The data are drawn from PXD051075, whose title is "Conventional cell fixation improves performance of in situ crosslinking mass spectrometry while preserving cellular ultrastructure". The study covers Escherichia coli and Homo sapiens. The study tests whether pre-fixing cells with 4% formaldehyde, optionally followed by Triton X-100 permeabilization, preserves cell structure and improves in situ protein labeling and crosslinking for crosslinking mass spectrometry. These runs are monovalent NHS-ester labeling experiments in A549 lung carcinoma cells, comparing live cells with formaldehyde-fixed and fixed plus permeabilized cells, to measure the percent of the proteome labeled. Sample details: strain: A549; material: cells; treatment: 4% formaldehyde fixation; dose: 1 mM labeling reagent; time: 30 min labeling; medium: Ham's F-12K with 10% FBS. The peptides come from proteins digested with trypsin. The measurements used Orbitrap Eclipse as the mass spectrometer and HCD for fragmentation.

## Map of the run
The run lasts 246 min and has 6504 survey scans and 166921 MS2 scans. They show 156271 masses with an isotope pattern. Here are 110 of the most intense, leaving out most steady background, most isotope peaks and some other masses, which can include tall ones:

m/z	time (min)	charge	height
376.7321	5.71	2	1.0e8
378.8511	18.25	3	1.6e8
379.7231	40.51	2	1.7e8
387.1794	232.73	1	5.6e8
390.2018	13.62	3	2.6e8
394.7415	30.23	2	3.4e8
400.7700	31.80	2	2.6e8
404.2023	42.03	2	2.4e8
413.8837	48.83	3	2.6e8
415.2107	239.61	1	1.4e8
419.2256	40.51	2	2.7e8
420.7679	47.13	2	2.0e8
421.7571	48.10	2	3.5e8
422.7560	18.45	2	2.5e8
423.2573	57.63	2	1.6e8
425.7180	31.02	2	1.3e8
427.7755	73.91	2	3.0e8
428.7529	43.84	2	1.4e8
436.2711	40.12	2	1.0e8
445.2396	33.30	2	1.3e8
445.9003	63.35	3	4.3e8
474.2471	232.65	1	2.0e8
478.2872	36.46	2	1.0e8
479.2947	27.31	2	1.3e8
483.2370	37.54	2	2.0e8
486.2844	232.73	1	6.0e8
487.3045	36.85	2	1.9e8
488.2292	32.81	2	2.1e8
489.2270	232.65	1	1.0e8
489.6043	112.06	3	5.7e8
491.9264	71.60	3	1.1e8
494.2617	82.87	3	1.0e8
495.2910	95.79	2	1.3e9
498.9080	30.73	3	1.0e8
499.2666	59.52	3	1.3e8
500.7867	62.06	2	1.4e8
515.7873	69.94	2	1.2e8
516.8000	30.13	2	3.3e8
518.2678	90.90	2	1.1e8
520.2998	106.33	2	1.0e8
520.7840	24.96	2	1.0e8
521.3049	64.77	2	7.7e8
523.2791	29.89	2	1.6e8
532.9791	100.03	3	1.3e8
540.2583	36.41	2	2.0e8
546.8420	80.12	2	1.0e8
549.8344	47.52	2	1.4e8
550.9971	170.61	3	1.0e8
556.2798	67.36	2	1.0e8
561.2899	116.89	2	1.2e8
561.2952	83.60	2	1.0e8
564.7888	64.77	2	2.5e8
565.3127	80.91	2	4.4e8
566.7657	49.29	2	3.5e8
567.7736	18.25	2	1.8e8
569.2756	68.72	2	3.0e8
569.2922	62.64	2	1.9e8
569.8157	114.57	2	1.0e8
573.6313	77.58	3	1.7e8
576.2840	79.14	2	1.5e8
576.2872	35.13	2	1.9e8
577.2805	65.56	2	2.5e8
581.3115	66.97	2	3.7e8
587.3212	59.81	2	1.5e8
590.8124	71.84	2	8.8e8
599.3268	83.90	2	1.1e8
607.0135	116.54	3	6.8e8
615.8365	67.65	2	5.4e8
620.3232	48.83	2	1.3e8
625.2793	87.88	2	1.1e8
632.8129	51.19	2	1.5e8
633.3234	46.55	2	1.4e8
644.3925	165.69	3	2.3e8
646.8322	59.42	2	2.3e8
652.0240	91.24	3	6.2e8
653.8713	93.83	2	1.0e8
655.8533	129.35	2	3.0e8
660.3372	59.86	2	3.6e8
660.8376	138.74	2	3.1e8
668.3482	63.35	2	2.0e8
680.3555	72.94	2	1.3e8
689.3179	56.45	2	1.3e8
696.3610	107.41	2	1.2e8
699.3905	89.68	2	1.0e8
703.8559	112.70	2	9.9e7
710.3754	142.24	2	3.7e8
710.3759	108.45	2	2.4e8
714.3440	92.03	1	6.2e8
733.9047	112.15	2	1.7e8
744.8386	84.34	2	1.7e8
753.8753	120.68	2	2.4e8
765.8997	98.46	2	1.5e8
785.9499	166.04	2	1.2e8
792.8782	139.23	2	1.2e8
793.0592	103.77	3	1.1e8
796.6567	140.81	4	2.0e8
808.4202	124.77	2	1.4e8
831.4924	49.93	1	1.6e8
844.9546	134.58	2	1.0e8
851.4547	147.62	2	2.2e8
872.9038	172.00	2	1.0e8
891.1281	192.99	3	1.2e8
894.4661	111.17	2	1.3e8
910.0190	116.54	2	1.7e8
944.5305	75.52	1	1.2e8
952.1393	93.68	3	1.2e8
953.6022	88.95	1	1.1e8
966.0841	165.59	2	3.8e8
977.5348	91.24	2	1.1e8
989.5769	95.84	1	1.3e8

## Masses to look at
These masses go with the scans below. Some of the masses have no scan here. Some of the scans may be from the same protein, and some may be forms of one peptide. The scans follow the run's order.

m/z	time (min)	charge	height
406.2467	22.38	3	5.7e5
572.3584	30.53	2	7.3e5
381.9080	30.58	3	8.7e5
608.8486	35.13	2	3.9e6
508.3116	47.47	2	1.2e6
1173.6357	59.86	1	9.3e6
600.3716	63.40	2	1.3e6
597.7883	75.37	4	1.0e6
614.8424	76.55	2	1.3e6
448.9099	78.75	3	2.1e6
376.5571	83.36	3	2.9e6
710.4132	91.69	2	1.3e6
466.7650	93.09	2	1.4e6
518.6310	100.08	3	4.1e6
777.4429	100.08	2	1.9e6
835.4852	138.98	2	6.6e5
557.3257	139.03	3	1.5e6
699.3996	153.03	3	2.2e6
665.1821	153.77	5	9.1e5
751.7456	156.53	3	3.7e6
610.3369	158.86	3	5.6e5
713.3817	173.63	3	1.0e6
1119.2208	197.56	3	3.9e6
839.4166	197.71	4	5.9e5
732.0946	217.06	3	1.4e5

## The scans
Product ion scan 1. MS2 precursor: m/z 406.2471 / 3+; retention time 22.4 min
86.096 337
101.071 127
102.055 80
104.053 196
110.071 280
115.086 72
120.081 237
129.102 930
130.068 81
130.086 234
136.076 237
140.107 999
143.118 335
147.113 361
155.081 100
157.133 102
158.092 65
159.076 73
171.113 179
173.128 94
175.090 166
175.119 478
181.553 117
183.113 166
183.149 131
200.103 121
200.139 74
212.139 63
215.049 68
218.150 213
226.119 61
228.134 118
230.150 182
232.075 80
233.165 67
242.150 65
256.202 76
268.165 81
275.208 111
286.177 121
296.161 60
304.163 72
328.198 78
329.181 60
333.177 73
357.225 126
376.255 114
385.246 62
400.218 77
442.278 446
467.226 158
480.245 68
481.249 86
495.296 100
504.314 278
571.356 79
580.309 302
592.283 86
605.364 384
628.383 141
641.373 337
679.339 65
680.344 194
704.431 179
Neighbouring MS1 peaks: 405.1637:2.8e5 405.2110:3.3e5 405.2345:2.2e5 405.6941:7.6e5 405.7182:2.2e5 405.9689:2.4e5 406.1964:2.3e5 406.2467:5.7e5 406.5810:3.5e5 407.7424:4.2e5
What each peak is:
imm(L/I)	86.10
y1-H2O	129.10
y1-NH3	130.09
y1	147.11
a2	200.14
b2	228.13
y2	275.21
b3	329.18
y3	376.26
internal TK[+56.0262]V	385.25
internal NTK[+56.0262]	400.22
y5	504.31
y6	605.36
y7	704.43
Top hit: LNTK[+56.0262]VTGATKK
Est. probability: 90%
Source protein: Dihydrolipoyl dehydrogenase, mitochondrial (DLD, P09622)

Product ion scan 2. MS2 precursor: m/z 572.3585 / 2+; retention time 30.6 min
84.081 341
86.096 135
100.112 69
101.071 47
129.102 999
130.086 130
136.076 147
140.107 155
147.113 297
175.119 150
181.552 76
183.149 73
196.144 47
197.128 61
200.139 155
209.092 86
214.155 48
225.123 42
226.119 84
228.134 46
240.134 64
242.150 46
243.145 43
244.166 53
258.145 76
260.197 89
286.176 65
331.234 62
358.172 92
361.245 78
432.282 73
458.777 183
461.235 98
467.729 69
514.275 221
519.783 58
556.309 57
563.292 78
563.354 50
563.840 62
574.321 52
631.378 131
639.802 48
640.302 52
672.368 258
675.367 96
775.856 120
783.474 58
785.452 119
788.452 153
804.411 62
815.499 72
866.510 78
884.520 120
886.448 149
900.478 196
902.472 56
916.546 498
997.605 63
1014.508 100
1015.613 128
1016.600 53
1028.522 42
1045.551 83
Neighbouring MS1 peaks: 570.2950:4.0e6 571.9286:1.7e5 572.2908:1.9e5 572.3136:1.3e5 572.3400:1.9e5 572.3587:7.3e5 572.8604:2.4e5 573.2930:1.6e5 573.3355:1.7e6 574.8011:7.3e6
What each peak is:
imm(K-NH3)	84.08
imm(L/I)	86.10
y1-H2O	129.10
y1-NH3	130.09
y1	147.11
y2	260.20
y3	361.25
y8 2+	458.78
parent-H2O 2+	563.35
parent-NH3 2+	563.84
y6	631.38
b7	783.47
y7	815.50
b8-H2O	866.51
b8	884.52
y8	916.55
b9	997.61
y9	1015.61
Top hit: KVTK[+56.0262]GNVTIK
Est. probability: 90%
Source protein: ADP-ribosylation factor-like protein 8B (ARL8B, Q9NVJ2)

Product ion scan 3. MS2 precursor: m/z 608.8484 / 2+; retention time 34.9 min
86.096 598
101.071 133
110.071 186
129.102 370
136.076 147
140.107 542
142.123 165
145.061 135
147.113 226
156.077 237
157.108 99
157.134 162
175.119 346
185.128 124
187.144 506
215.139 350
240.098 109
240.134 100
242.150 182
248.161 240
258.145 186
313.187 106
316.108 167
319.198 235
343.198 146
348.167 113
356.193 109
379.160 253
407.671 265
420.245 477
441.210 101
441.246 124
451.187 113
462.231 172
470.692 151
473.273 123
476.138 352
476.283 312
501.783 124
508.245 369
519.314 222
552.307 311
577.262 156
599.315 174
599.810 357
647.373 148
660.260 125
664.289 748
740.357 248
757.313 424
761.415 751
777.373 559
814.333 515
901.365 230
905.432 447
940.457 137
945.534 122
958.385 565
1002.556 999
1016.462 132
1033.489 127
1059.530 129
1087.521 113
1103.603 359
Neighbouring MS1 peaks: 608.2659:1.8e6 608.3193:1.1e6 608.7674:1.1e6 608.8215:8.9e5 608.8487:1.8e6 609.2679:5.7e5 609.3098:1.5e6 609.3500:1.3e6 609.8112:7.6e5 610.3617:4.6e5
What each peak is:
imm(L/I)	86.10
imm(Q)	101.07
y1-H2O	129.10
y1	147.11
a2	187.14
b2	215.14
y2	248.16
y3	319.20
internal TGK[+56.0262]	343.20
internal GK[+56.0262]N	356.19
y4	420.25
y8 2+	473.27
y9 2+	501.78
y5	519.31
y10 2+	552.31
y6	647.37
y7	761.42
y8	945.53
y9	1002.56
y10	1103.60
Top hit: ITGK[+56.0262]NQVTATK
Est. probability: 90%
Source protein: Dihydrolipoyl dehydrogenase, mitochondrial (DLD, P09622)

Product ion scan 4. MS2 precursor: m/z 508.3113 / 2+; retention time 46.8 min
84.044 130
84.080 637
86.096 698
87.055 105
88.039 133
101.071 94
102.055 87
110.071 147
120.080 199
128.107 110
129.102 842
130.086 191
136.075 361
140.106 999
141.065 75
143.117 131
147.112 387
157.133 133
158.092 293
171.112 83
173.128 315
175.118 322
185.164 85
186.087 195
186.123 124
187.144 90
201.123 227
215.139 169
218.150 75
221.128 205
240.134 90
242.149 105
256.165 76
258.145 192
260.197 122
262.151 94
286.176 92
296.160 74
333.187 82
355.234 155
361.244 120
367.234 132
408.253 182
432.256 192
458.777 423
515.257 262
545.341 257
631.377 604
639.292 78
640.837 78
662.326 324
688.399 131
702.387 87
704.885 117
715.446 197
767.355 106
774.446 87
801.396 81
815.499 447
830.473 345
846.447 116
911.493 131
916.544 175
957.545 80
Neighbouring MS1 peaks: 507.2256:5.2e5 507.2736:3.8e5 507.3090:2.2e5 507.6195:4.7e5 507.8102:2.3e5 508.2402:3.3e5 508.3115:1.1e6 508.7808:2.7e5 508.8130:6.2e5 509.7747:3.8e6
Against scan 2, this peptide measures about 128.09 Da lighter. The peaks in common include that scan's y1, y2, y3, y6, y7, y8 and y8 2+.
What each peak is:
imm(K-NH3)	84.08
imm(L/I)	86.10
imm(N)	87.06
y1-H2O	129.10
y1-NH3	130.09
y1	147.11
a2	173.13
b2	201.12
y2	260.20
y3	361.24
b3-H2O	367.23
y7 2+	408.25
y8 2+	458.78
y6	631.38
y7	815.50
y8	916.54
Top hit: VTK[+56.0262]GNVTIK
Est. probability: 90%
Source protein: ADP-ribosylation factor-like protein 8B (ARL8B, Q9NVJ2)

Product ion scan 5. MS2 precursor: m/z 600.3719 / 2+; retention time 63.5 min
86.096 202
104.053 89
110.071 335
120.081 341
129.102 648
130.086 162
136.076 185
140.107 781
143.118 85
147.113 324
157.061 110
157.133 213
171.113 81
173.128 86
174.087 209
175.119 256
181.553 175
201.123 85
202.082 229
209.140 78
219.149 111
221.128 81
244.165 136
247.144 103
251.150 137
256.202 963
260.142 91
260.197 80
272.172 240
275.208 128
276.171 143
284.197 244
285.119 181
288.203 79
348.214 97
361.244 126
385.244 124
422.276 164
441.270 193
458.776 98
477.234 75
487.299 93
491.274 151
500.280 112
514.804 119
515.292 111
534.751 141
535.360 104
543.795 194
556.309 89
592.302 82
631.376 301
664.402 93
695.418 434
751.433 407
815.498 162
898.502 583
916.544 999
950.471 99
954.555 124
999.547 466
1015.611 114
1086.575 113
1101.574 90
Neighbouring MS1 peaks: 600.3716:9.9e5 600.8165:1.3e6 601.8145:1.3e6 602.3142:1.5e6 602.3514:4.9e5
Compared with scan 2, the neutral mass is about 56.03 Da heavier. The peaks in common include that scan's y1, y2, y3, y6, y7, y8, y8 2+ and y9.
What each peak is:
imm(L/I)	86.10
y1-H2O	129.10
y1-NH3	130.09
y1	147.11
a1	157.13
a2	256.20
y2	260.20
b2	284.20
y3	361.24
b3	385.24
y8 2+	458.78
y6	631.38
y7	815.50
y8	916.54
y9	1015.61
Top hit: K[+56.0262]VTK[+56.0262]GNVTIK
Est. probability: 90%
Source protein: ADP-ribosylation factor-like protein 8B (ARL8B, Q9NVJ2)

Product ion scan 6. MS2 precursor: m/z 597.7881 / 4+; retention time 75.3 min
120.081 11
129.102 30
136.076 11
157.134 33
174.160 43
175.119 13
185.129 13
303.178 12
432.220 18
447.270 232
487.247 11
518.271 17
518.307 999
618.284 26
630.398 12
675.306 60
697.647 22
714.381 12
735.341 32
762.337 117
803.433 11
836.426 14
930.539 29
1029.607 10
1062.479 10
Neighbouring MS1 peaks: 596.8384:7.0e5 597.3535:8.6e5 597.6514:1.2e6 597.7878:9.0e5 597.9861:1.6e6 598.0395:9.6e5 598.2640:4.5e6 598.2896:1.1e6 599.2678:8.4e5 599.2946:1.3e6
What each peak is:
imm(F)	120.08
imm(Y)	136.08
a2	157.13
y1	175.12
b2	185.13
y8 2+	487.25
y17 3+	697.65
y18 3+	735.34
y7	836.43
Top hit: ALLNNSHYYHMAHGK[+56.0262]DFASR
Est. probability: 35%
Source protein: Dihydrolipoyl dehydrogenase, mitochondrial (DLD, P09622), if the peptide is right

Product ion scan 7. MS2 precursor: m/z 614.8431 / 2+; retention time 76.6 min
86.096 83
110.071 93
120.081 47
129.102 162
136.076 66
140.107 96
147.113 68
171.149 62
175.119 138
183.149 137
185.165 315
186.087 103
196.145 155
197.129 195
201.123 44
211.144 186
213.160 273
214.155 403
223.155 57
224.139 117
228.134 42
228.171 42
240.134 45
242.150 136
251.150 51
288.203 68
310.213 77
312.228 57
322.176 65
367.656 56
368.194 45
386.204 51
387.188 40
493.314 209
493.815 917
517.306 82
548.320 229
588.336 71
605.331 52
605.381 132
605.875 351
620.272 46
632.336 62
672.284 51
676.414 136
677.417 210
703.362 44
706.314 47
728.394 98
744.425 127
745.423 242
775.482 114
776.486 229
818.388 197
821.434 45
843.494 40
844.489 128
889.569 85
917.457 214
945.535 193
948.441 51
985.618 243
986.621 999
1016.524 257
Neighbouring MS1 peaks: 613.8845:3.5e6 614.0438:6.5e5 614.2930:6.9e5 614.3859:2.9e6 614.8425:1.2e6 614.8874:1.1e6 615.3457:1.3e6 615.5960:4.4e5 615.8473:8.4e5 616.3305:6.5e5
What each peak is:
imm(L/I)	86.10
y1-H2O	129.10
y1	147.11
a2	185.17
b2	213.16
y2-H2O	228.17
b3	312.23
y6	703.36
y7	818.39
y8	917.46
y9	1016.52
Top hit: LVVVDENDVVK
Est. probability: 99%
Source protein: 5'-AMP-activated protein kinase subunit gamma-1 (PRKAG1, P54619)
Probably co-isolated: ANVTVLDTQIR, charge 2, m/z 615.35; its peaks: y1 175.12, b2 186.09, y2 288.20, b4 386.20, y4 517.31, y5 632.34, y6 745.42, y7 844.49, y8 945.54

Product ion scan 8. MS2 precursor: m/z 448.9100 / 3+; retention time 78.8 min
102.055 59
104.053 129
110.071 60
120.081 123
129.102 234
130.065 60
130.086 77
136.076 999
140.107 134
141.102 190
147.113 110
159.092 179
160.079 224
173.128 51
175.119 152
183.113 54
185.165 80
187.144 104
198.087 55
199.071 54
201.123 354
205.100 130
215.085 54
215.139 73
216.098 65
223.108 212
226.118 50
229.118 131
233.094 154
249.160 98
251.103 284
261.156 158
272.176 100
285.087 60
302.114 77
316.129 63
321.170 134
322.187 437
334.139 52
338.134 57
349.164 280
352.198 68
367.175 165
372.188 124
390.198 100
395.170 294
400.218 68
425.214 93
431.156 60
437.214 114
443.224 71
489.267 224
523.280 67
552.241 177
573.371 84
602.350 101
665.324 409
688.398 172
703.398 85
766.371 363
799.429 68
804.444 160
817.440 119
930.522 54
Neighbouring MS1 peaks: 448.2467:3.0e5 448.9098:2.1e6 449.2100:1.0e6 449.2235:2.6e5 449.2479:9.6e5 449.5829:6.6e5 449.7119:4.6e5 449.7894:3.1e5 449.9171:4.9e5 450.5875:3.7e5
What each peak is:
imm(F)	120.08
imm(W)	159.09
y1	175.12
a2	272.18
y2	322.19
y5 2+	352.20
y9 2+	523.28
y5	703.40
y7	817.44
y8	930.52
Top hit: LWDIGGQPRFR
Est. probability: 45%
Other candidates: IWDIGGQPRFR (45%)
The sequence fits with Ile and with Leu.
Source protein: ADP-ribosylation factor-like protein 8B (ARL8B, Q9NVJ2) (or a close relative)
Probably co-isolated: AGVNTVTTLVENK, charge 3, m/z 449.25; its peaks: y1 147.11, y2 261.16, y3 390.20, b5 443.22, y4 489.27, y5 602.35, y7 804.44

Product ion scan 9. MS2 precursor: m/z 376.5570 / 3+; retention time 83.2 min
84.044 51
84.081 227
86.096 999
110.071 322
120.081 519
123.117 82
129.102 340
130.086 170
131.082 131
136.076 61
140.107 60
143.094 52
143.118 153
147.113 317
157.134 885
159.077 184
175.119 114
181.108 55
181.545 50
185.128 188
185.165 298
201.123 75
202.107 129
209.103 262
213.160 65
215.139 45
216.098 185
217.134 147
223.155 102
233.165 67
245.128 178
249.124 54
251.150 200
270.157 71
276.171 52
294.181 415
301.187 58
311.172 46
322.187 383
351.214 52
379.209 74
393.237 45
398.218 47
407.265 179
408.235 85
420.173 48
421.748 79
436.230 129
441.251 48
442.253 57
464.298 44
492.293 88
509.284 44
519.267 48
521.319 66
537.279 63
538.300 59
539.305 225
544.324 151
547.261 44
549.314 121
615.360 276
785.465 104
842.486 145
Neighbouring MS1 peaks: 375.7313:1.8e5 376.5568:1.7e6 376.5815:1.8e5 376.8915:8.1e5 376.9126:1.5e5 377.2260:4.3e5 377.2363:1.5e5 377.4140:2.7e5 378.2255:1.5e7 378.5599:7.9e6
What each peak is:
imm(K-NH3)	84.08
imm(L/I)	86.10
imm(H)	110.07
imm(F)	120.08
y1-H2O	129.10
y1-NH3	130.09
internal TG-CO	131.08
y1	147.11
a2	157.13
internal TG	159.08
internal AH-CO	181.11
b2	185.13
internal AH	209.10
internal LT	215.14
internal TGG	216.10
internal HL-CO	223.16
internal HL	251.15
y2-H2O	276.17
y2	294.18
internal IAH	322.19
internal GIAH	379.21
y7 2+	393.24
internal HLF	398.22
y3	407.27
y8 2+	421.75
y4	544.32
y5	615.36
y7	785.47
y8	842.49
Top hit: ALTGGIAHLFK
Est. probability: 99%
Source protein: Dihydrolipoyl dehydrogenase, mitochondrial (DLD, P09622)

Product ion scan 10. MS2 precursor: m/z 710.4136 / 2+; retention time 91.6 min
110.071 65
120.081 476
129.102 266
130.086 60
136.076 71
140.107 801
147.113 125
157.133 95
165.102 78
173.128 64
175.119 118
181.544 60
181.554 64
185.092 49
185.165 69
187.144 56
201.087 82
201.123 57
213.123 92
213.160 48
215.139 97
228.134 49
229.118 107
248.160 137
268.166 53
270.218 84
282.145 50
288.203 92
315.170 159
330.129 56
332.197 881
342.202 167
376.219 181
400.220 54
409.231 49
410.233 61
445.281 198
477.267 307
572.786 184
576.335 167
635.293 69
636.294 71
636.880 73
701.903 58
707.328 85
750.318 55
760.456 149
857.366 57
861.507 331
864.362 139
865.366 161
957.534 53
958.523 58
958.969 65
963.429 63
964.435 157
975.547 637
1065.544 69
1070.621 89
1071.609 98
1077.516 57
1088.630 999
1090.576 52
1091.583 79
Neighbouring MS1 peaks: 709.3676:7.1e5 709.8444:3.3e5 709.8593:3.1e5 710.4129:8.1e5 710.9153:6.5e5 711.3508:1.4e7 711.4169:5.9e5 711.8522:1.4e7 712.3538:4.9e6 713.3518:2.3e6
What each peak is:
imm(F)	120.08
y1-H2O	129.10
y1-NH3	130.09
y1	147.11
internal VT-CO	173.13
internal VT	201.12
internal LN	228.13
y2	248.16
b2-NH3	315.17
b2	332.20
y4	376.22
internal NTK[+56.0262]	400.22
b3	445.28
y5	477.27
y6	576.34
y11 2+	636.88
parent-NH3 2+	701.90
y7	760.46
y8	861.51
y9-H2O	957.53
y9-NH3	958.52
y9	975.55
y10-H2O	1070.62
y10-NH3	1071.61
y10	1088.63
Top hit: FK[+56.0262]LNTK[+56.0262]VTGATK
Est. probability: 90%
Source protein: Dihydrolipoyl dehydrogenase, mitochondrial (DLD, P09622)

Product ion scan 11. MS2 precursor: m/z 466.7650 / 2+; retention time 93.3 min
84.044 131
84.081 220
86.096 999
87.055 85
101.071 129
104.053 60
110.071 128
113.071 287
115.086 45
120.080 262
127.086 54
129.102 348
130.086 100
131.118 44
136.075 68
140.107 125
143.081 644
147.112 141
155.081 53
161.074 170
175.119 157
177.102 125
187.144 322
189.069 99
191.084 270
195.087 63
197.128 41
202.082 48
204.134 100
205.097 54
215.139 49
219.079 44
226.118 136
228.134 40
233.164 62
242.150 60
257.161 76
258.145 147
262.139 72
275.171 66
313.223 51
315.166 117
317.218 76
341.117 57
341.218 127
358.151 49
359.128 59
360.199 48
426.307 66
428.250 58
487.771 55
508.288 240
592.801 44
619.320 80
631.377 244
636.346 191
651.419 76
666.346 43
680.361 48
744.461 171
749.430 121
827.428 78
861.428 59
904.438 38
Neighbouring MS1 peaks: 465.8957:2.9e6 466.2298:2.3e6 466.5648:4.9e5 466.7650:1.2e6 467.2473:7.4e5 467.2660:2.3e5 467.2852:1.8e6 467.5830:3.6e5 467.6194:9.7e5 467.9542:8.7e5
What each peak is:
imm(K-NH3)	84.08
imm(L/I)	86.10
imm(N)	87.06
imm(M)	104.05
y1-H2O	129.10
y1-NH3	130.09
y1	147.11
a2	161.07
b2	189.07
y2	204.13
internal ISN	315.17
y3	317.22
internal NLL	341.22
internal ISNL	428.25
y6	631.38
y7	744.46
Top hit: GMISNLLGK
Est. probability: 99%
Source protein: Plasminogen activator inhibitor 1 (SERPINE1, P05121)
Probably co-isolated: IKAIPQLQGYLR, charge 3, m/z 467.29; its peaks: y1 175.12, b3 313.22, b4 426.31, y4 508.29, y5 636.35, b6 651.42, y6 749.43

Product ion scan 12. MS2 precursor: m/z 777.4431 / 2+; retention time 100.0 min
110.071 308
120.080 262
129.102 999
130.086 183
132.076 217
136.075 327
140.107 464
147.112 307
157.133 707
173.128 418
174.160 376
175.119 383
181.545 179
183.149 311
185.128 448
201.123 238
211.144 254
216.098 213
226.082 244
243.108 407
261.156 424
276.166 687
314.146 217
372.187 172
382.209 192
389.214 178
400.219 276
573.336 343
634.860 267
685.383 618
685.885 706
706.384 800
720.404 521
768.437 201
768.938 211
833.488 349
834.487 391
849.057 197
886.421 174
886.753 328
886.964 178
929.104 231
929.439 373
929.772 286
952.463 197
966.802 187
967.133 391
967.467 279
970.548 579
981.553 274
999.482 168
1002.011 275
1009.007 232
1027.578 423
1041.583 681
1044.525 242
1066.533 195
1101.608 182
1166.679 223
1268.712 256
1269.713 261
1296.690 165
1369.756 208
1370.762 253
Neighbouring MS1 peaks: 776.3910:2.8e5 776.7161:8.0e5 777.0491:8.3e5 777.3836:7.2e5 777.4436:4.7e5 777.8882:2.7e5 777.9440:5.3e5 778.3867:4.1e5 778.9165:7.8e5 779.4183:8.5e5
Compared with scan 9, this peptide measures about 426.22 Da heavier. Shared peaks include scan 9's b2 and y1. Moved by the same mass: that scan's y2 to 720.40 (y5 here), y3 to 833.49 (y6 here), y4 to 970.55 (y7 here), y5 to 1041.58 (y8 here), y8 to 1268.71 (y11 here).
What each peak is:
imm(H)	110.07
imm(F)	120.08
y1-H2O	129.10
y1-NH3	130.09
y1	147.11
a2	157.13
b2	185.13
internal TGG	216.10
y2	261.16
y3-NH3	372.19
b5-H2O	382.21
y3	389.21
b5	400.22
y4	573.34
y11 2+	634.86
y12 2+	685.38
y12 2+ isotope	685.89
y5	720.40
parent-H2O 2+	768.44
parent-NH3 2+	768.94
y6	833.49
b9	834.49
y7	970.55
b10	981.55
y8	1041.58
y11	1268.71
y11 isotope	1269.71
y12	1369.76
y12 isotope	1370.76
Top hit: ALTGGIAHLFK[+56.0262]QNK
Est. probability: 90%
Source protein: Dihydrolipoyl dehydrogenase, mitochondrial (DLD, P09622)

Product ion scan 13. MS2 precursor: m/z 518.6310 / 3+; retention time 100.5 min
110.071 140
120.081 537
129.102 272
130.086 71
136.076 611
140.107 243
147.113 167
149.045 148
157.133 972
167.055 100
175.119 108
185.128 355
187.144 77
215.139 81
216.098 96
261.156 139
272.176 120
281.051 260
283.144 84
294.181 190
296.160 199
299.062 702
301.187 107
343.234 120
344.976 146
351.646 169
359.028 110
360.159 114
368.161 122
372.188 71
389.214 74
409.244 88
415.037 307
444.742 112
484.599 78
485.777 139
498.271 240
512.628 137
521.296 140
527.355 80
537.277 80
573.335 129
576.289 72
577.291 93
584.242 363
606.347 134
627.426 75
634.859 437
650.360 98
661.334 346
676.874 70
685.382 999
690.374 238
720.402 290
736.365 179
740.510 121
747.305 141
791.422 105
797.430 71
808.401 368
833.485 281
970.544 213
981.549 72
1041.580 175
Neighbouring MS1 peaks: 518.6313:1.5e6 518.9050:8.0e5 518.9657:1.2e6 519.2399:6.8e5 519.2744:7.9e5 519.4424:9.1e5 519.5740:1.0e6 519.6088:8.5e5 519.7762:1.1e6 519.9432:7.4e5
The same neutral mass as scan 12, in a different charge state and at about the same time. Recurring here: that scan's y3, y4, y5, y6, y7, y8, y11 2+ and y12 2+.
What each peak is:
imm(H)	110.07
imm(F)	120.08
y1-H2O	129.10
y1-NH3	130.09
y1	147.11
a2	157.13
b2	185.13
internal LT-CO	187.14
internal LT	215.14
internal TGG	216.10
y2	261.16
y3-NH3	372.19
y3	389.21
y7 2+	485.78
parent-H2O 3+	512.63
y8 2+	521.30
y4	573.34
y10 2+	606.35
y11 2+	634.86
y12-NH3 2+	676.87
y12 2+	685.38
y5	720.40
y6	833.49
y7	970.54
b10	981.55
y8	1041.58
Top hit: ALTGGIAHLFK[+56.0262]QNK
Est. probability: 90%
Source protein: Dihydrolipoyl dehydrogenase, mitochondrial (DLD, P09622)

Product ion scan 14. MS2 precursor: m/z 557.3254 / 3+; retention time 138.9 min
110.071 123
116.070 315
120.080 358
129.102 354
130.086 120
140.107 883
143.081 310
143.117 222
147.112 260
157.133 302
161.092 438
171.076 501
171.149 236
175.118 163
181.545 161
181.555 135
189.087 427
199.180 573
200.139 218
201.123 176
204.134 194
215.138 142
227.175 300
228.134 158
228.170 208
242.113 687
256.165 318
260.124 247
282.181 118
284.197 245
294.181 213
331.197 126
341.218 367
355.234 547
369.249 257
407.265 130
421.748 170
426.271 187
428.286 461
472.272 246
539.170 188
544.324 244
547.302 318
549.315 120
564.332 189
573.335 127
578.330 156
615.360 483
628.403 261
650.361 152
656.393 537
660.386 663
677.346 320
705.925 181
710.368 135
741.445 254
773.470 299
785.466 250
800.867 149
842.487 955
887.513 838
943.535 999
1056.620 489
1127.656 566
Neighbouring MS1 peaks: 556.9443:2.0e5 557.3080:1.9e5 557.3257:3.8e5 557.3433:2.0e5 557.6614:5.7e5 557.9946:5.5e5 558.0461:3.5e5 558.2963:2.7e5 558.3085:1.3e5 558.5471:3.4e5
Compared with scan 9, this peptide measures about 542.31 Da heavier. Recurring here: scan 9's y1, y2, y3, y4, y5, y7, y8 and y8 2+.
What each peak is:
imm(H)	110.07
imm(F)	120.08
y1-H2O	129.10
y1-NH3	130.09
y1	147.11
a2	161.09
b2-H2O	171.08
b2	189.09
y3 2+	204.13
internal LT	215.14
internal GGI	228.13
internal K[+56.0262]A-CO	228.17
b3-H2O	242.11
internal K[+56.0262]A	256.17
b3	260.12
internal VK[+56.0262]	284.20
y2	294.18
internal AVK[+56.0262]	355.23
internal K[+56.0262]AL	369.25
y3	407.27
y8 2+	421.75
internal AVK[+56.0262]A	426.27
y9 2+	472.27
y4	544.32
y11 2+	564.33
y5	615.36
y12 2+	656.39
y13 2+	705.93
y14 2+	741.45
y7	785.47
y8	842.49
y9	943.54
y10	1056.62
y11	1127.66
Top hit: STAVK[+56.0262]ALTGGIAHLFK
Est. probability: 90%
Source protein: Dihydrolipoyl dehydrogenase, mitochondrial (DLD, P09622)

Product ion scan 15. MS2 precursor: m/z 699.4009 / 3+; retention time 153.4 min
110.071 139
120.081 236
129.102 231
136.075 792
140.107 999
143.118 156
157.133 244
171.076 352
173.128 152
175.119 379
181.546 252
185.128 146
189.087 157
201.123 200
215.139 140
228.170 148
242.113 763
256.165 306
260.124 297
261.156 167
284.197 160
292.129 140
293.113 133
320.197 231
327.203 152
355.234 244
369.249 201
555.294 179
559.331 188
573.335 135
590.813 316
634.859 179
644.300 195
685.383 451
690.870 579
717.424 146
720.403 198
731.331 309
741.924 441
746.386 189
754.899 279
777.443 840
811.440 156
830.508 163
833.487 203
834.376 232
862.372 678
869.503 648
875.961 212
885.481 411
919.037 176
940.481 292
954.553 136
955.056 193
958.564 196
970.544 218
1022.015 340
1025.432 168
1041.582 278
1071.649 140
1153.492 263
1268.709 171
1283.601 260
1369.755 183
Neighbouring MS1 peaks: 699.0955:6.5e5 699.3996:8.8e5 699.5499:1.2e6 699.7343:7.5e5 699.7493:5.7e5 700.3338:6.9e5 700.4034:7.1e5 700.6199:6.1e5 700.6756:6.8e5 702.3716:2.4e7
Relative to scan 14, this peptide measures about 426.23 Da heavier. Shared peaks include scan 14's b2 and b3. Shifted by that mass: scan 14's y1 to 573.34 (y4 here), y2 to 720.40 (y5 here), y3 to 833.49 (y6 here), y4 to 970.54 (y7 here), y5 to 1041.58 (y8 here).
What each peak is:
imm(H)	110.07
imm(F)	120.08
y1-H2O	129.10
b2-H2O	171.08
b2	189.09
b3-H2O	242.11
b3	260.12
y2	261.16
internal AVK[+56.0262]	355.23
internal K[+56.0262]AL	369.25
y4	573.34
y11 2+	634.86
y12 2+	685.38
y5	720.40
y13 2+	741.92
y14 2+	777.44
y6	833.49
y15 2+	869.50
y16 2+	919.04
y17 2+	954.55
y17 2+ isotope	955.06
y7	970.54
y8	1041.58
y11	1268.71
y12	1369.76
Top hit: STAVK[+56.0262]ALTGGIAHLFK[+56.0262]QNK
Est. probability: 90%
Source protein: Dihydrolipoyl dehydrogenase, mitochondrial (DLD, P09622)

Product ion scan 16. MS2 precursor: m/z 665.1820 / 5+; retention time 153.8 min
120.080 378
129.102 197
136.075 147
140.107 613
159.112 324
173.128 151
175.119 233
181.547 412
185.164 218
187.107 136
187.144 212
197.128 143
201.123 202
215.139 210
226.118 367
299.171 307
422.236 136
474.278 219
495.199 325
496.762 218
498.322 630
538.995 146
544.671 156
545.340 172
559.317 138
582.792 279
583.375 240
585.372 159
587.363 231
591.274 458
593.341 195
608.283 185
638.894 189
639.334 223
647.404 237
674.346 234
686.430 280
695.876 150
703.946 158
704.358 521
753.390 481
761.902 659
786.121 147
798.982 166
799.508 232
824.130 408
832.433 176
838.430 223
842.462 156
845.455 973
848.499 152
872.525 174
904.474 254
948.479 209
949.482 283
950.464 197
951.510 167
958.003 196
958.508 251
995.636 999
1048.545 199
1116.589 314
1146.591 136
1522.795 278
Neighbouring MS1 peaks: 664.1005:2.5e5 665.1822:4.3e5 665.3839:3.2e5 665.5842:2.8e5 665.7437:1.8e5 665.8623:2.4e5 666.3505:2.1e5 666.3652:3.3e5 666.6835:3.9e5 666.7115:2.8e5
What each peak is:
y1	175.12
a2	215.14
internal LQG	299.17
y4	474.28
y9 2+	498.32
y15 3+	544.67
b10 2+	582.79
y11 2+	583.38
y5	587.36
y12-NH3 2+	638.89
b11 2+	639.33
y12 2+	647.40
y6	686.43
b12 2+	695.88
y13 2+	703.95
b13 2+	753.39
y7	799.51
b14 2+	845.46
b16 2+	958.00
b16 2+ isotope	958.51
y9	995.64
Top hit: IEASRNELHNLLDK[+56.0262]PQLQGIPVLVLGNKR isolated at M+1
Est. probability: 90%
Source protein: ADP-ribosylation factor-like protein 8B (ARL8B, Q9NVJ2)

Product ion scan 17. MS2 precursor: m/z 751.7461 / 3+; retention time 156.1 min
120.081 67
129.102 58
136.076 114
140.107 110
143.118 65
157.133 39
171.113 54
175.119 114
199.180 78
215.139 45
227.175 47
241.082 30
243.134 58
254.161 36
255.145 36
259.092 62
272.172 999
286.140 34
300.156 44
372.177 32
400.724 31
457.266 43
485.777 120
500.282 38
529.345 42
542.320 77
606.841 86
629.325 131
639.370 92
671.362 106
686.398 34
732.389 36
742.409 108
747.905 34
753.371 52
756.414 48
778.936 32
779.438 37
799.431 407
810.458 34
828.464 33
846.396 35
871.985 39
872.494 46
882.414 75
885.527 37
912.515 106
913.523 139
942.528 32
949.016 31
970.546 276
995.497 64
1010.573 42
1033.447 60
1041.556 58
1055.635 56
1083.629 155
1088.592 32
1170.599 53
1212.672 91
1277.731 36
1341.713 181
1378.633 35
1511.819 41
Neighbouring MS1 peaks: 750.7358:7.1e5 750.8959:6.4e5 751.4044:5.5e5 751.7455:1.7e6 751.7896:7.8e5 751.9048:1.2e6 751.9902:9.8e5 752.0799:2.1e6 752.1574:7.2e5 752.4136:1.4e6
What each peak is:
imm(F)	120.08
internal LG-CO	143.12
internal LG	171.11
y1	175.12
internal LE-CO	215.14
internal EE-H2O	241.08
internal LE	243.13
b2	254.16
y2-NH3	255.15
internal EE	259.09
y2	272.17
internal GLE	300.16
internal LEE	372.18
b6 2+	400.72
b7 2+	457.27
b8 2+	485.78
y4	500.28
b9 2+	542.32
b10 2+	606.84
y5	629.33
b11 2+	671.36
b5	686.40
y6	742.41
b13-NH3 2+	747.91
b13 2+	756.41
y7	799.43
a7	885.53
y8	912.52
b7	913.52
b8	970.55
y9	1041.56
a9	1055.64
b9	1083.63
y10	1170.60
b10	1212.67
b11	1341.71
b13	1511.82
Top hit: RPFTK[+56.0262]NLGLEELGIELDPR
Est. probability: 80%
Source protein: Dihydrolipoyl dehydrogenase, mitochondrial (DLD, P09622), if the peptide is right

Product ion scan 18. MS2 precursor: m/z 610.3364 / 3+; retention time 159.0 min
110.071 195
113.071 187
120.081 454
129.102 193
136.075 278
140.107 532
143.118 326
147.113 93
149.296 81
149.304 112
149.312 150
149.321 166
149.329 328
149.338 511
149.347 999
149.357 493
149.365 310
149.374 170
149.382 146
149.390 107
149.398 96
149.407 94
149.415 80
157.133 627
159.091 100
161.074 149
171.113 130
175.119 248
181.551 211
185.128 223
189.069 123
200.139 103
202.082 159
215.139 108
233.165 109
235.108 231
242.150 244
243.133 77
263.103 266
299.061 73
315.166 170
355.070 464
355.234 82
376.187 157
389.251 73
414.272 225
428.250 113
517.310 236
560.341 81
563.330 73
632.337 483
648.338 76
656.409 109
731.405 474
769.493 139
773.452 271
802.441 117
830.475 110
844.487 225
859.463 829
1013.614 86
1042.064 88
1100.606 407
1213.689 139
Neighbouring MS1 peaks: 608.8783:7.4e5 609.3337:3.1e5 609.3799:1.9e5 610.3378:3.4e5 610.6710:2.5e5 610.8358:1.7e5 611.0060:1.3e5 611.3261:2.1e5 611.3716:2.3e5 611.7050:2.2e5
Compared with scan 11, the neutral mass is about 896.47 Da heavier. Recurring here: that scan's b2. Moved by the same mass: that scan's y2 to 1100.61 (y10 here), y3 to 1213.69 (y11 here).
What each peak is:
a2	161.07
y1	175.12
b2	189.07
internal ISN	315.17
internal LGK[+56.0262]	355.23
y3	389.25
internal ISNL	428.25
y4	517.31
y5	632.34
b13-NH3 2+	648.34
y6	731.41
y7	802.44
y8	859.46
y10	1100.61
y11	1213.69
Top hit: GMISNLLGK[+56.0262]GAVDQLTR
Est. probability: 90%
Source protein: Plasminogen activator inhibitor 1 (SERPINE1, P05121)

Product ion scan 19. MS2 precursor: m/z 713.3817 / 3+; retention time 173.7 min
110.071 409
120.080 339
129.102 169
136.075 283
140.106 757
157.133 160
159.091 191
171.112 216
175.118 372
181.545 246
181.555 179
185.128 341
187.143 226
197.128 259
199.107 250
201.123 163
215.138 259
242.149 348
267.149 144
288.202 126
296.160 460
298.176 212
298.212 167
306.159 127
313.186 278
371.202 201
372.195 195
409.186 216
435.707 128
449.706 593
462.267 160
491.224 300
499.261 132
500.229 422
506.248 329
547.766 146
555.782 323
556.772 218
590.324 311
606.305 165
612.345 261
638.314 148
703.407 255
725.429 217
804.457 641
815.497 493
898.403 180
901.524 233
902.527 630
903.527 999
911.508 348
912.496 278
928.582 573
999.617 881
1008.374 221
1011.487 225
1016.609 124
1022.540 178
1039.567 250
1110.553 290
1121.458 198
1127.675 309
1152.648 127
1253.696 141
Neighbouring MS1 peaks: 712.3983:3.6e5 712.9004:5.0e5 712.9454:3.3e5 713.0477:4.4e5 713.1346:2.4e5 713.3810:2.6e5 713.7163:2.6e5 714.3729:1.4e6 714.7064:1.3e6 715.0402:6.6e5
What each peak is:
imm(H)	110.07
y1-H2O	129.10
imm(W)	159.09
b2-H2O	296.16
y3	371.20
y4	499.26
y5	612.35
b5-H2O	638.31
y6	725.43
y7	911.51
y8-NH3	1022.54
y8	1039.57
y9	1152.65
y10	1253.70
Top hit: EK[+56.0262]DNIDITLQWLIQHSK isolated at M+1
Est. probability: 90%
Source protein: ADP-ribosylation factor-like protein 8B (ARL8B, Q9NVJ2) (or a close relative)

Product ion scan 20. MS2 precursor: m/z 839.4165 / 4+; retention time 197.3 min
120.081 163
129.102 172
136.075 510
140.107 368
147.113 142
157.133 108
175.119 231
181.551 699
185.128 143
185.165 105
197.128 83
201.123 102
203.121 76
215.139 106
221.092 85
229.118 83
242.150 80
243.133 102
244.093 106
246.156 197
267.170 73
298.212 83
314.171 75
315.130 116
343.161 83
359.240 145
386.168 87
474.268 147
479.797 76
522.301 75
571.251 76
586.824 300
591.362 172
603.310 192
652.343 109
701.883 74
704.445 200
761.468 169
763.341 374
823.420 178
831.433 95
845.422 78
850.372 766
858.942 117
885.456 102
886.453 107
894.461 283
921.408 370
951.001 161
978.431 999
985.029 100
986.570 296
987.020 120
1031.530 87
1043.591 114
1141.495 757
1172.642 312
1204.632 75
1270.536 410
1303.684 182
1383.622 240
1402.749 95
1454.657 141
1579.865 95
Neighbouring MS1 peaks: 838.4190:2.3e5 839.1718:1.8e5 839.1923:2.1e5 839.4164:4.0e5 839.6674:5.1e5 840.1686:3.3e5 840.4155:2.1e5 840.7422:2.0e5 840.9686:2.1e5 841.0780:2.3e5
What each peak is:
imm(Y)	136.08
internal AL-CO	157.13
y1	175.12
internal AL	185.13
a2	185.17
internal DI-CO	201.12
internal LE-CO	215.14
internal YG	221.09
internal DI	229.12
internal LGA	242.15
internal LE	243.13
internal NE	244.09
y2	246.16
internal LAL	298.21
internal ALE	314.17
internal NEA	315.13
internal VNE	343.16
y3	359.24
internal NEAA	386.17
y4	474.27
b12 2+	522.30
y10 2+	571.25
b13 2+	586.82
b6	591.36
y5	603.31
b14 2+	652.34
b15 2+	701.88
b7	704.45
b8	761.47
y6	763.34
b17 2+	823.42
y7	850.37
b18 2+	858.94
b19-H2O 2+	885.46
b19 2+	894.46
y8	921.41
b20 2+	951.00
y9	978.43
b11	986.57
b12	1043.59
y10	1141.50
b13	1172.64
y11	1270.54
b14	1303.68
y12	1383.62
b15	1402.75
y13	1454.66
Top hit: VLGAHILGPGAGEMVNEAALALEYGASC[+57.0215]EDIAR
Est. probability: 99%
Source protein: Dihydrolipoyl dehydrogenase, mitochondrial (DLD, P09622)

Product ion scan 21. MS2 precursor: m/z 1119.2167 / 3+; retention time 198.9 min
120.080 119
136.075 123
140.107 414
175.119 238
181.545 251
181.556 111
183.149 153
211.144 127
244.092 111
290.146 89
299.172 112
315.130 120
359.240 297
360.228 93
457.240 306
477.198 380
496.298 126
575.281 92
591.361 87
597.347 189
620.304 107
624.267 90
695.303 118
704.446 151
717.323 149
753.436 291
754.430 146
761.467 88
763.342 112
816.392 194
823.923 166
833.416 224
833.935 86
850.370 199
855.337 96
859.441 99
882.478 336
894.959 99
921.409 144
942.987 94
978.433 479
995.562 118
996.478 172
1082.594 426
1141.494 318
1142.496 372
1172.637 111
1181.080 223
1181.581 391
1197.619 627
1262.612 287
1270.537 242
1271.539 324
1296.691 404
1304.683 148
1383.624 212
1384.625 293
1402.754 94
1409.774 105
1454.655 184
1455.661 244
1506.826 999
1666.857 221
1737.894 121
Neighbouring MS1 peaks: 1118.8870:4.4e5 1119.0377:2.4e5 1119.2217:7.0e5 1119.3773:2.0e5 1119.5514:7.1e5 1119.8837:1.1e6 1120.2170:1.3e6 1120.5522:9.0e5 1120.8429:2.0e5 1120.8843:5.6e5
Against scan 20, this peptide measures about 0.99 Da heavier. Recurring here: that scan's y6, y7, y8, y9, y10, y11, y12 and y13. Moved by the same mass, divided by the ion's charge: scan 20's b17 2+ to 823.92, b18 2+ to 859.44, b19 2+ to 894.96.
What each peak is:
imm(Y)	136.08
y1	175.12
internal GAGE	315.13
y3	359.24
y4-NH3	457.24
b6	591.36
b7	704.45
b8	761.47
y6	763.34
b17 2+	823.92
y7	850.37
b18 2+	859.44
b19 2+	894.96
y8	921.41
b20-NH3 2+	942.99
y9	978.43
y10	1141.49
y10 isotope	1142.50
b13	1172.64
y11	1270.54
y11 isotope	1271.54
y12	1383.62
y12 isotope	1384.63
b15	1402.75
y13	1454.66
y13 isotope	1455.66
Top hit: VLGAHILGPGAGEMVN[+0.9840]EAALALEYGASC[+57.0215]EDIAR
Est. probability: 90%
Source protein: Dihydrolipoyl dehydrogenase, mitochondrial (DLD, P09622)

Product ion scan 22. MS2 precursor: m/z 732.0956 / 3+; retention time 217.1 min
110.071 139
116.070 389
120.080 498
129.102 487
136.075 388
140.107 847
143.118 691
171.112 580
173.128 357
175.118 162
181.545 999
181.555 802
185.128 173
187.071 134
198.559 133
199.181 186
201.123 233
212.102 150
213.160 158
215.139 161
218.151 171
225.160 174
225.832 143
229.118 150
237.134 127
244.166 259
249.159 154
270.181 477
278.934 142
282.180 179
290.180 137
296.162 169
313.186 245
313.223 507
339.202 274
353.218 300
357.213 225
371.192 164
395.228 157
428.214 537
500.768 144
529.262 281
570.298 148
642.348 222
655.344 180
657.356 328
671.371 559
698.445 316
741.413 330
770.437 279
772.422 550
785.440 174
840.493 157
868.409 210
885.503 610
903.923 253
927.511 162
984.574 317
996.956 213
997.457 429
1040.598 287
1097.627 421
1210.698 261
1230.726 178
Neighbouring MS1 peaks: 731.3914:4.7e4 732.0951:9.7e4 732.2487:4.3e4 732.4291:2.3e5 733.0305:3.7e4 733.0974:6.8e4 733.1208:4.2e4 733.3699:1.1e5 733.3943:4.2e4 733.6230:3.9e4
What each peak is:
y1	116.07
a2	143.12
b2	171.11
y2	244.17
b3	270.18
internal LQA	313.19
b4-H2O	339.20
b4	357.21
internal GEK[+56.0262]	371.19
internal GGEK[+56.0262]	428.21
y6	671.37
y7	772.42
b8	785.44
y8	885.50
y9	984.57
b11	1097.63
b12	1210.70
Top hit: GIVSLSDILQALVLTGGEK[+56.0262]KP
Est. probability: 65%
Other candidates: GIVSLSDILQALVLTGGEKK[+56.0262]P (25%)
Localization is not certain.
Source protein: 5'-AMP-activated protein kinase subunit gamma-1 (PRKAG1, P54619)

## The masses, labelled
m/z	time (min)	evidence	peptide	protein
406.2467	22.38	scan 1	LNTK[+56.0262]VTGATKK	DLD
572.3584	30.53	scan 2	KVTK[+56.0262]GNVTIK	ARL8B
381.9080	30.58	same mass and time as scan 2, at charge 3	KVTK[+56.0262]GNVTIK	ARL8B
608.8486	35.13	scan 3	ITGK[+56.0262]NQVTATK	DLD
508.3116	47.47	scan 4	VTK[+56.0262]GNVTIK	ARL8B
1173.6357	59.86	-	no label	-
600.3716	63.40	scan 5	K[+56.0262]VTK[+56.0262]GNVTIK	ARL8B
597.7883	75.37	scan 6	ALLNNSHYYHMAHGK[+56.0262]DFASR (only a guess)	DLD, if the peptide is right
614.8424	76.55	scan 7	LVVVDENDVVK	PRKAG1
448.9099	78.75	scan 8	LWDIGGQPRFR (I or L uncertain)	ARL8B (or a close relative)
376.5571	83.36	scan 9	ALTGGIAHLFK	DLD
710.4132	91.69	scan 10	FK[+56.0262]LNTK[+56.0262]VTGATK	DLD
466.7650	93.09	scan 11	GMISNLLGK	SERPINE1
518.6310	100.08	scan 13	ALTGGIAHLFK[+56.0262]QNK	DLD
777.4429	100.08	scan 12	ALTGGIAHLFK[+56.0262]QNK	DLD
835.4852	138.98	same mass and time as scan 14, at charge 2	STAVK[+56.0262]ALTGGIAHLFK	DLD
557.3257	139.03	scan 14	STAVK[+56.0262]ALTGGIAHLFK	DLD
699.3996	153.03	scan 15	STAVK[+56.0262]ALTGGIAHLFK[+56.0262]QNK	DLD
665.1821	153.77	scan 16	IEASRNELHNLLDK[+56.0262]PQLQGIPVLVLGNKR isolated at M+1	ARL8B
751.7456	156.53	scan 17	RPFTK[+56.0262]NLGLEELGIELDPR (uncertain)	DLD, if the peptide is right
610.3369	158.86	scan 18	GMISNLLGK[+56.0262]GAVDQLTR	SERPINE1
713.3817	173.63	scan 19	EK[+56.0262]DNIDITLQWLIQHSK isolated at M+1	ARL8B (or a close relative)
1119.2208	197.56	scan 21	VLGAHILGPGAGEMVN[+0.9840]EAALALEYGASC[+57.0215]EDIAR	DLD
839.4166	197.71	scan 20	VLGAHILGPGAGEMVNEAALALEYGASC[+57.0215]EDIAR	DLD
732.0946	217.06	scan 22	GIVSLSDILQALVLTGGEK[+56.0262]KP (site uncertain)	PRKAG1

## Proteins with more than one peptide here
- Scans 1, 3, 9, 10, 12, 13, 14, 15, 20 and 21: 8 peptides of Dihydrolipoyl dehydrogenase, mitochondrial (DLD, P09622). These scans cover residues 128-146, 156-166, 272-284 and 450-482 of its 509 residues. Scans 6 and 17 may belong here too.
- Scans 2, 4, 5, 8, 16 and 19: 5 peptides of ADP-ribosylation factor-like protein 8B (ARL8B, Q9NVJ2). These scans cover residues 59-79, 104-132 and 166-182 of its 186 residues. 2 of the peptides could also come from a close relative.
- Scans 7 and 22: 2 peptides of 5'-AMP-activated protein kinase subunit gamma-1 (PRKAG1, P54619). These scans cover residues 300-331 of its 331 residues.
- Scans 11 and 18: 2 peptides of Plasminogen activator inhibitor 1 (SERPINE1, P05121). These scans cover residues 169-185 of its 402 residues.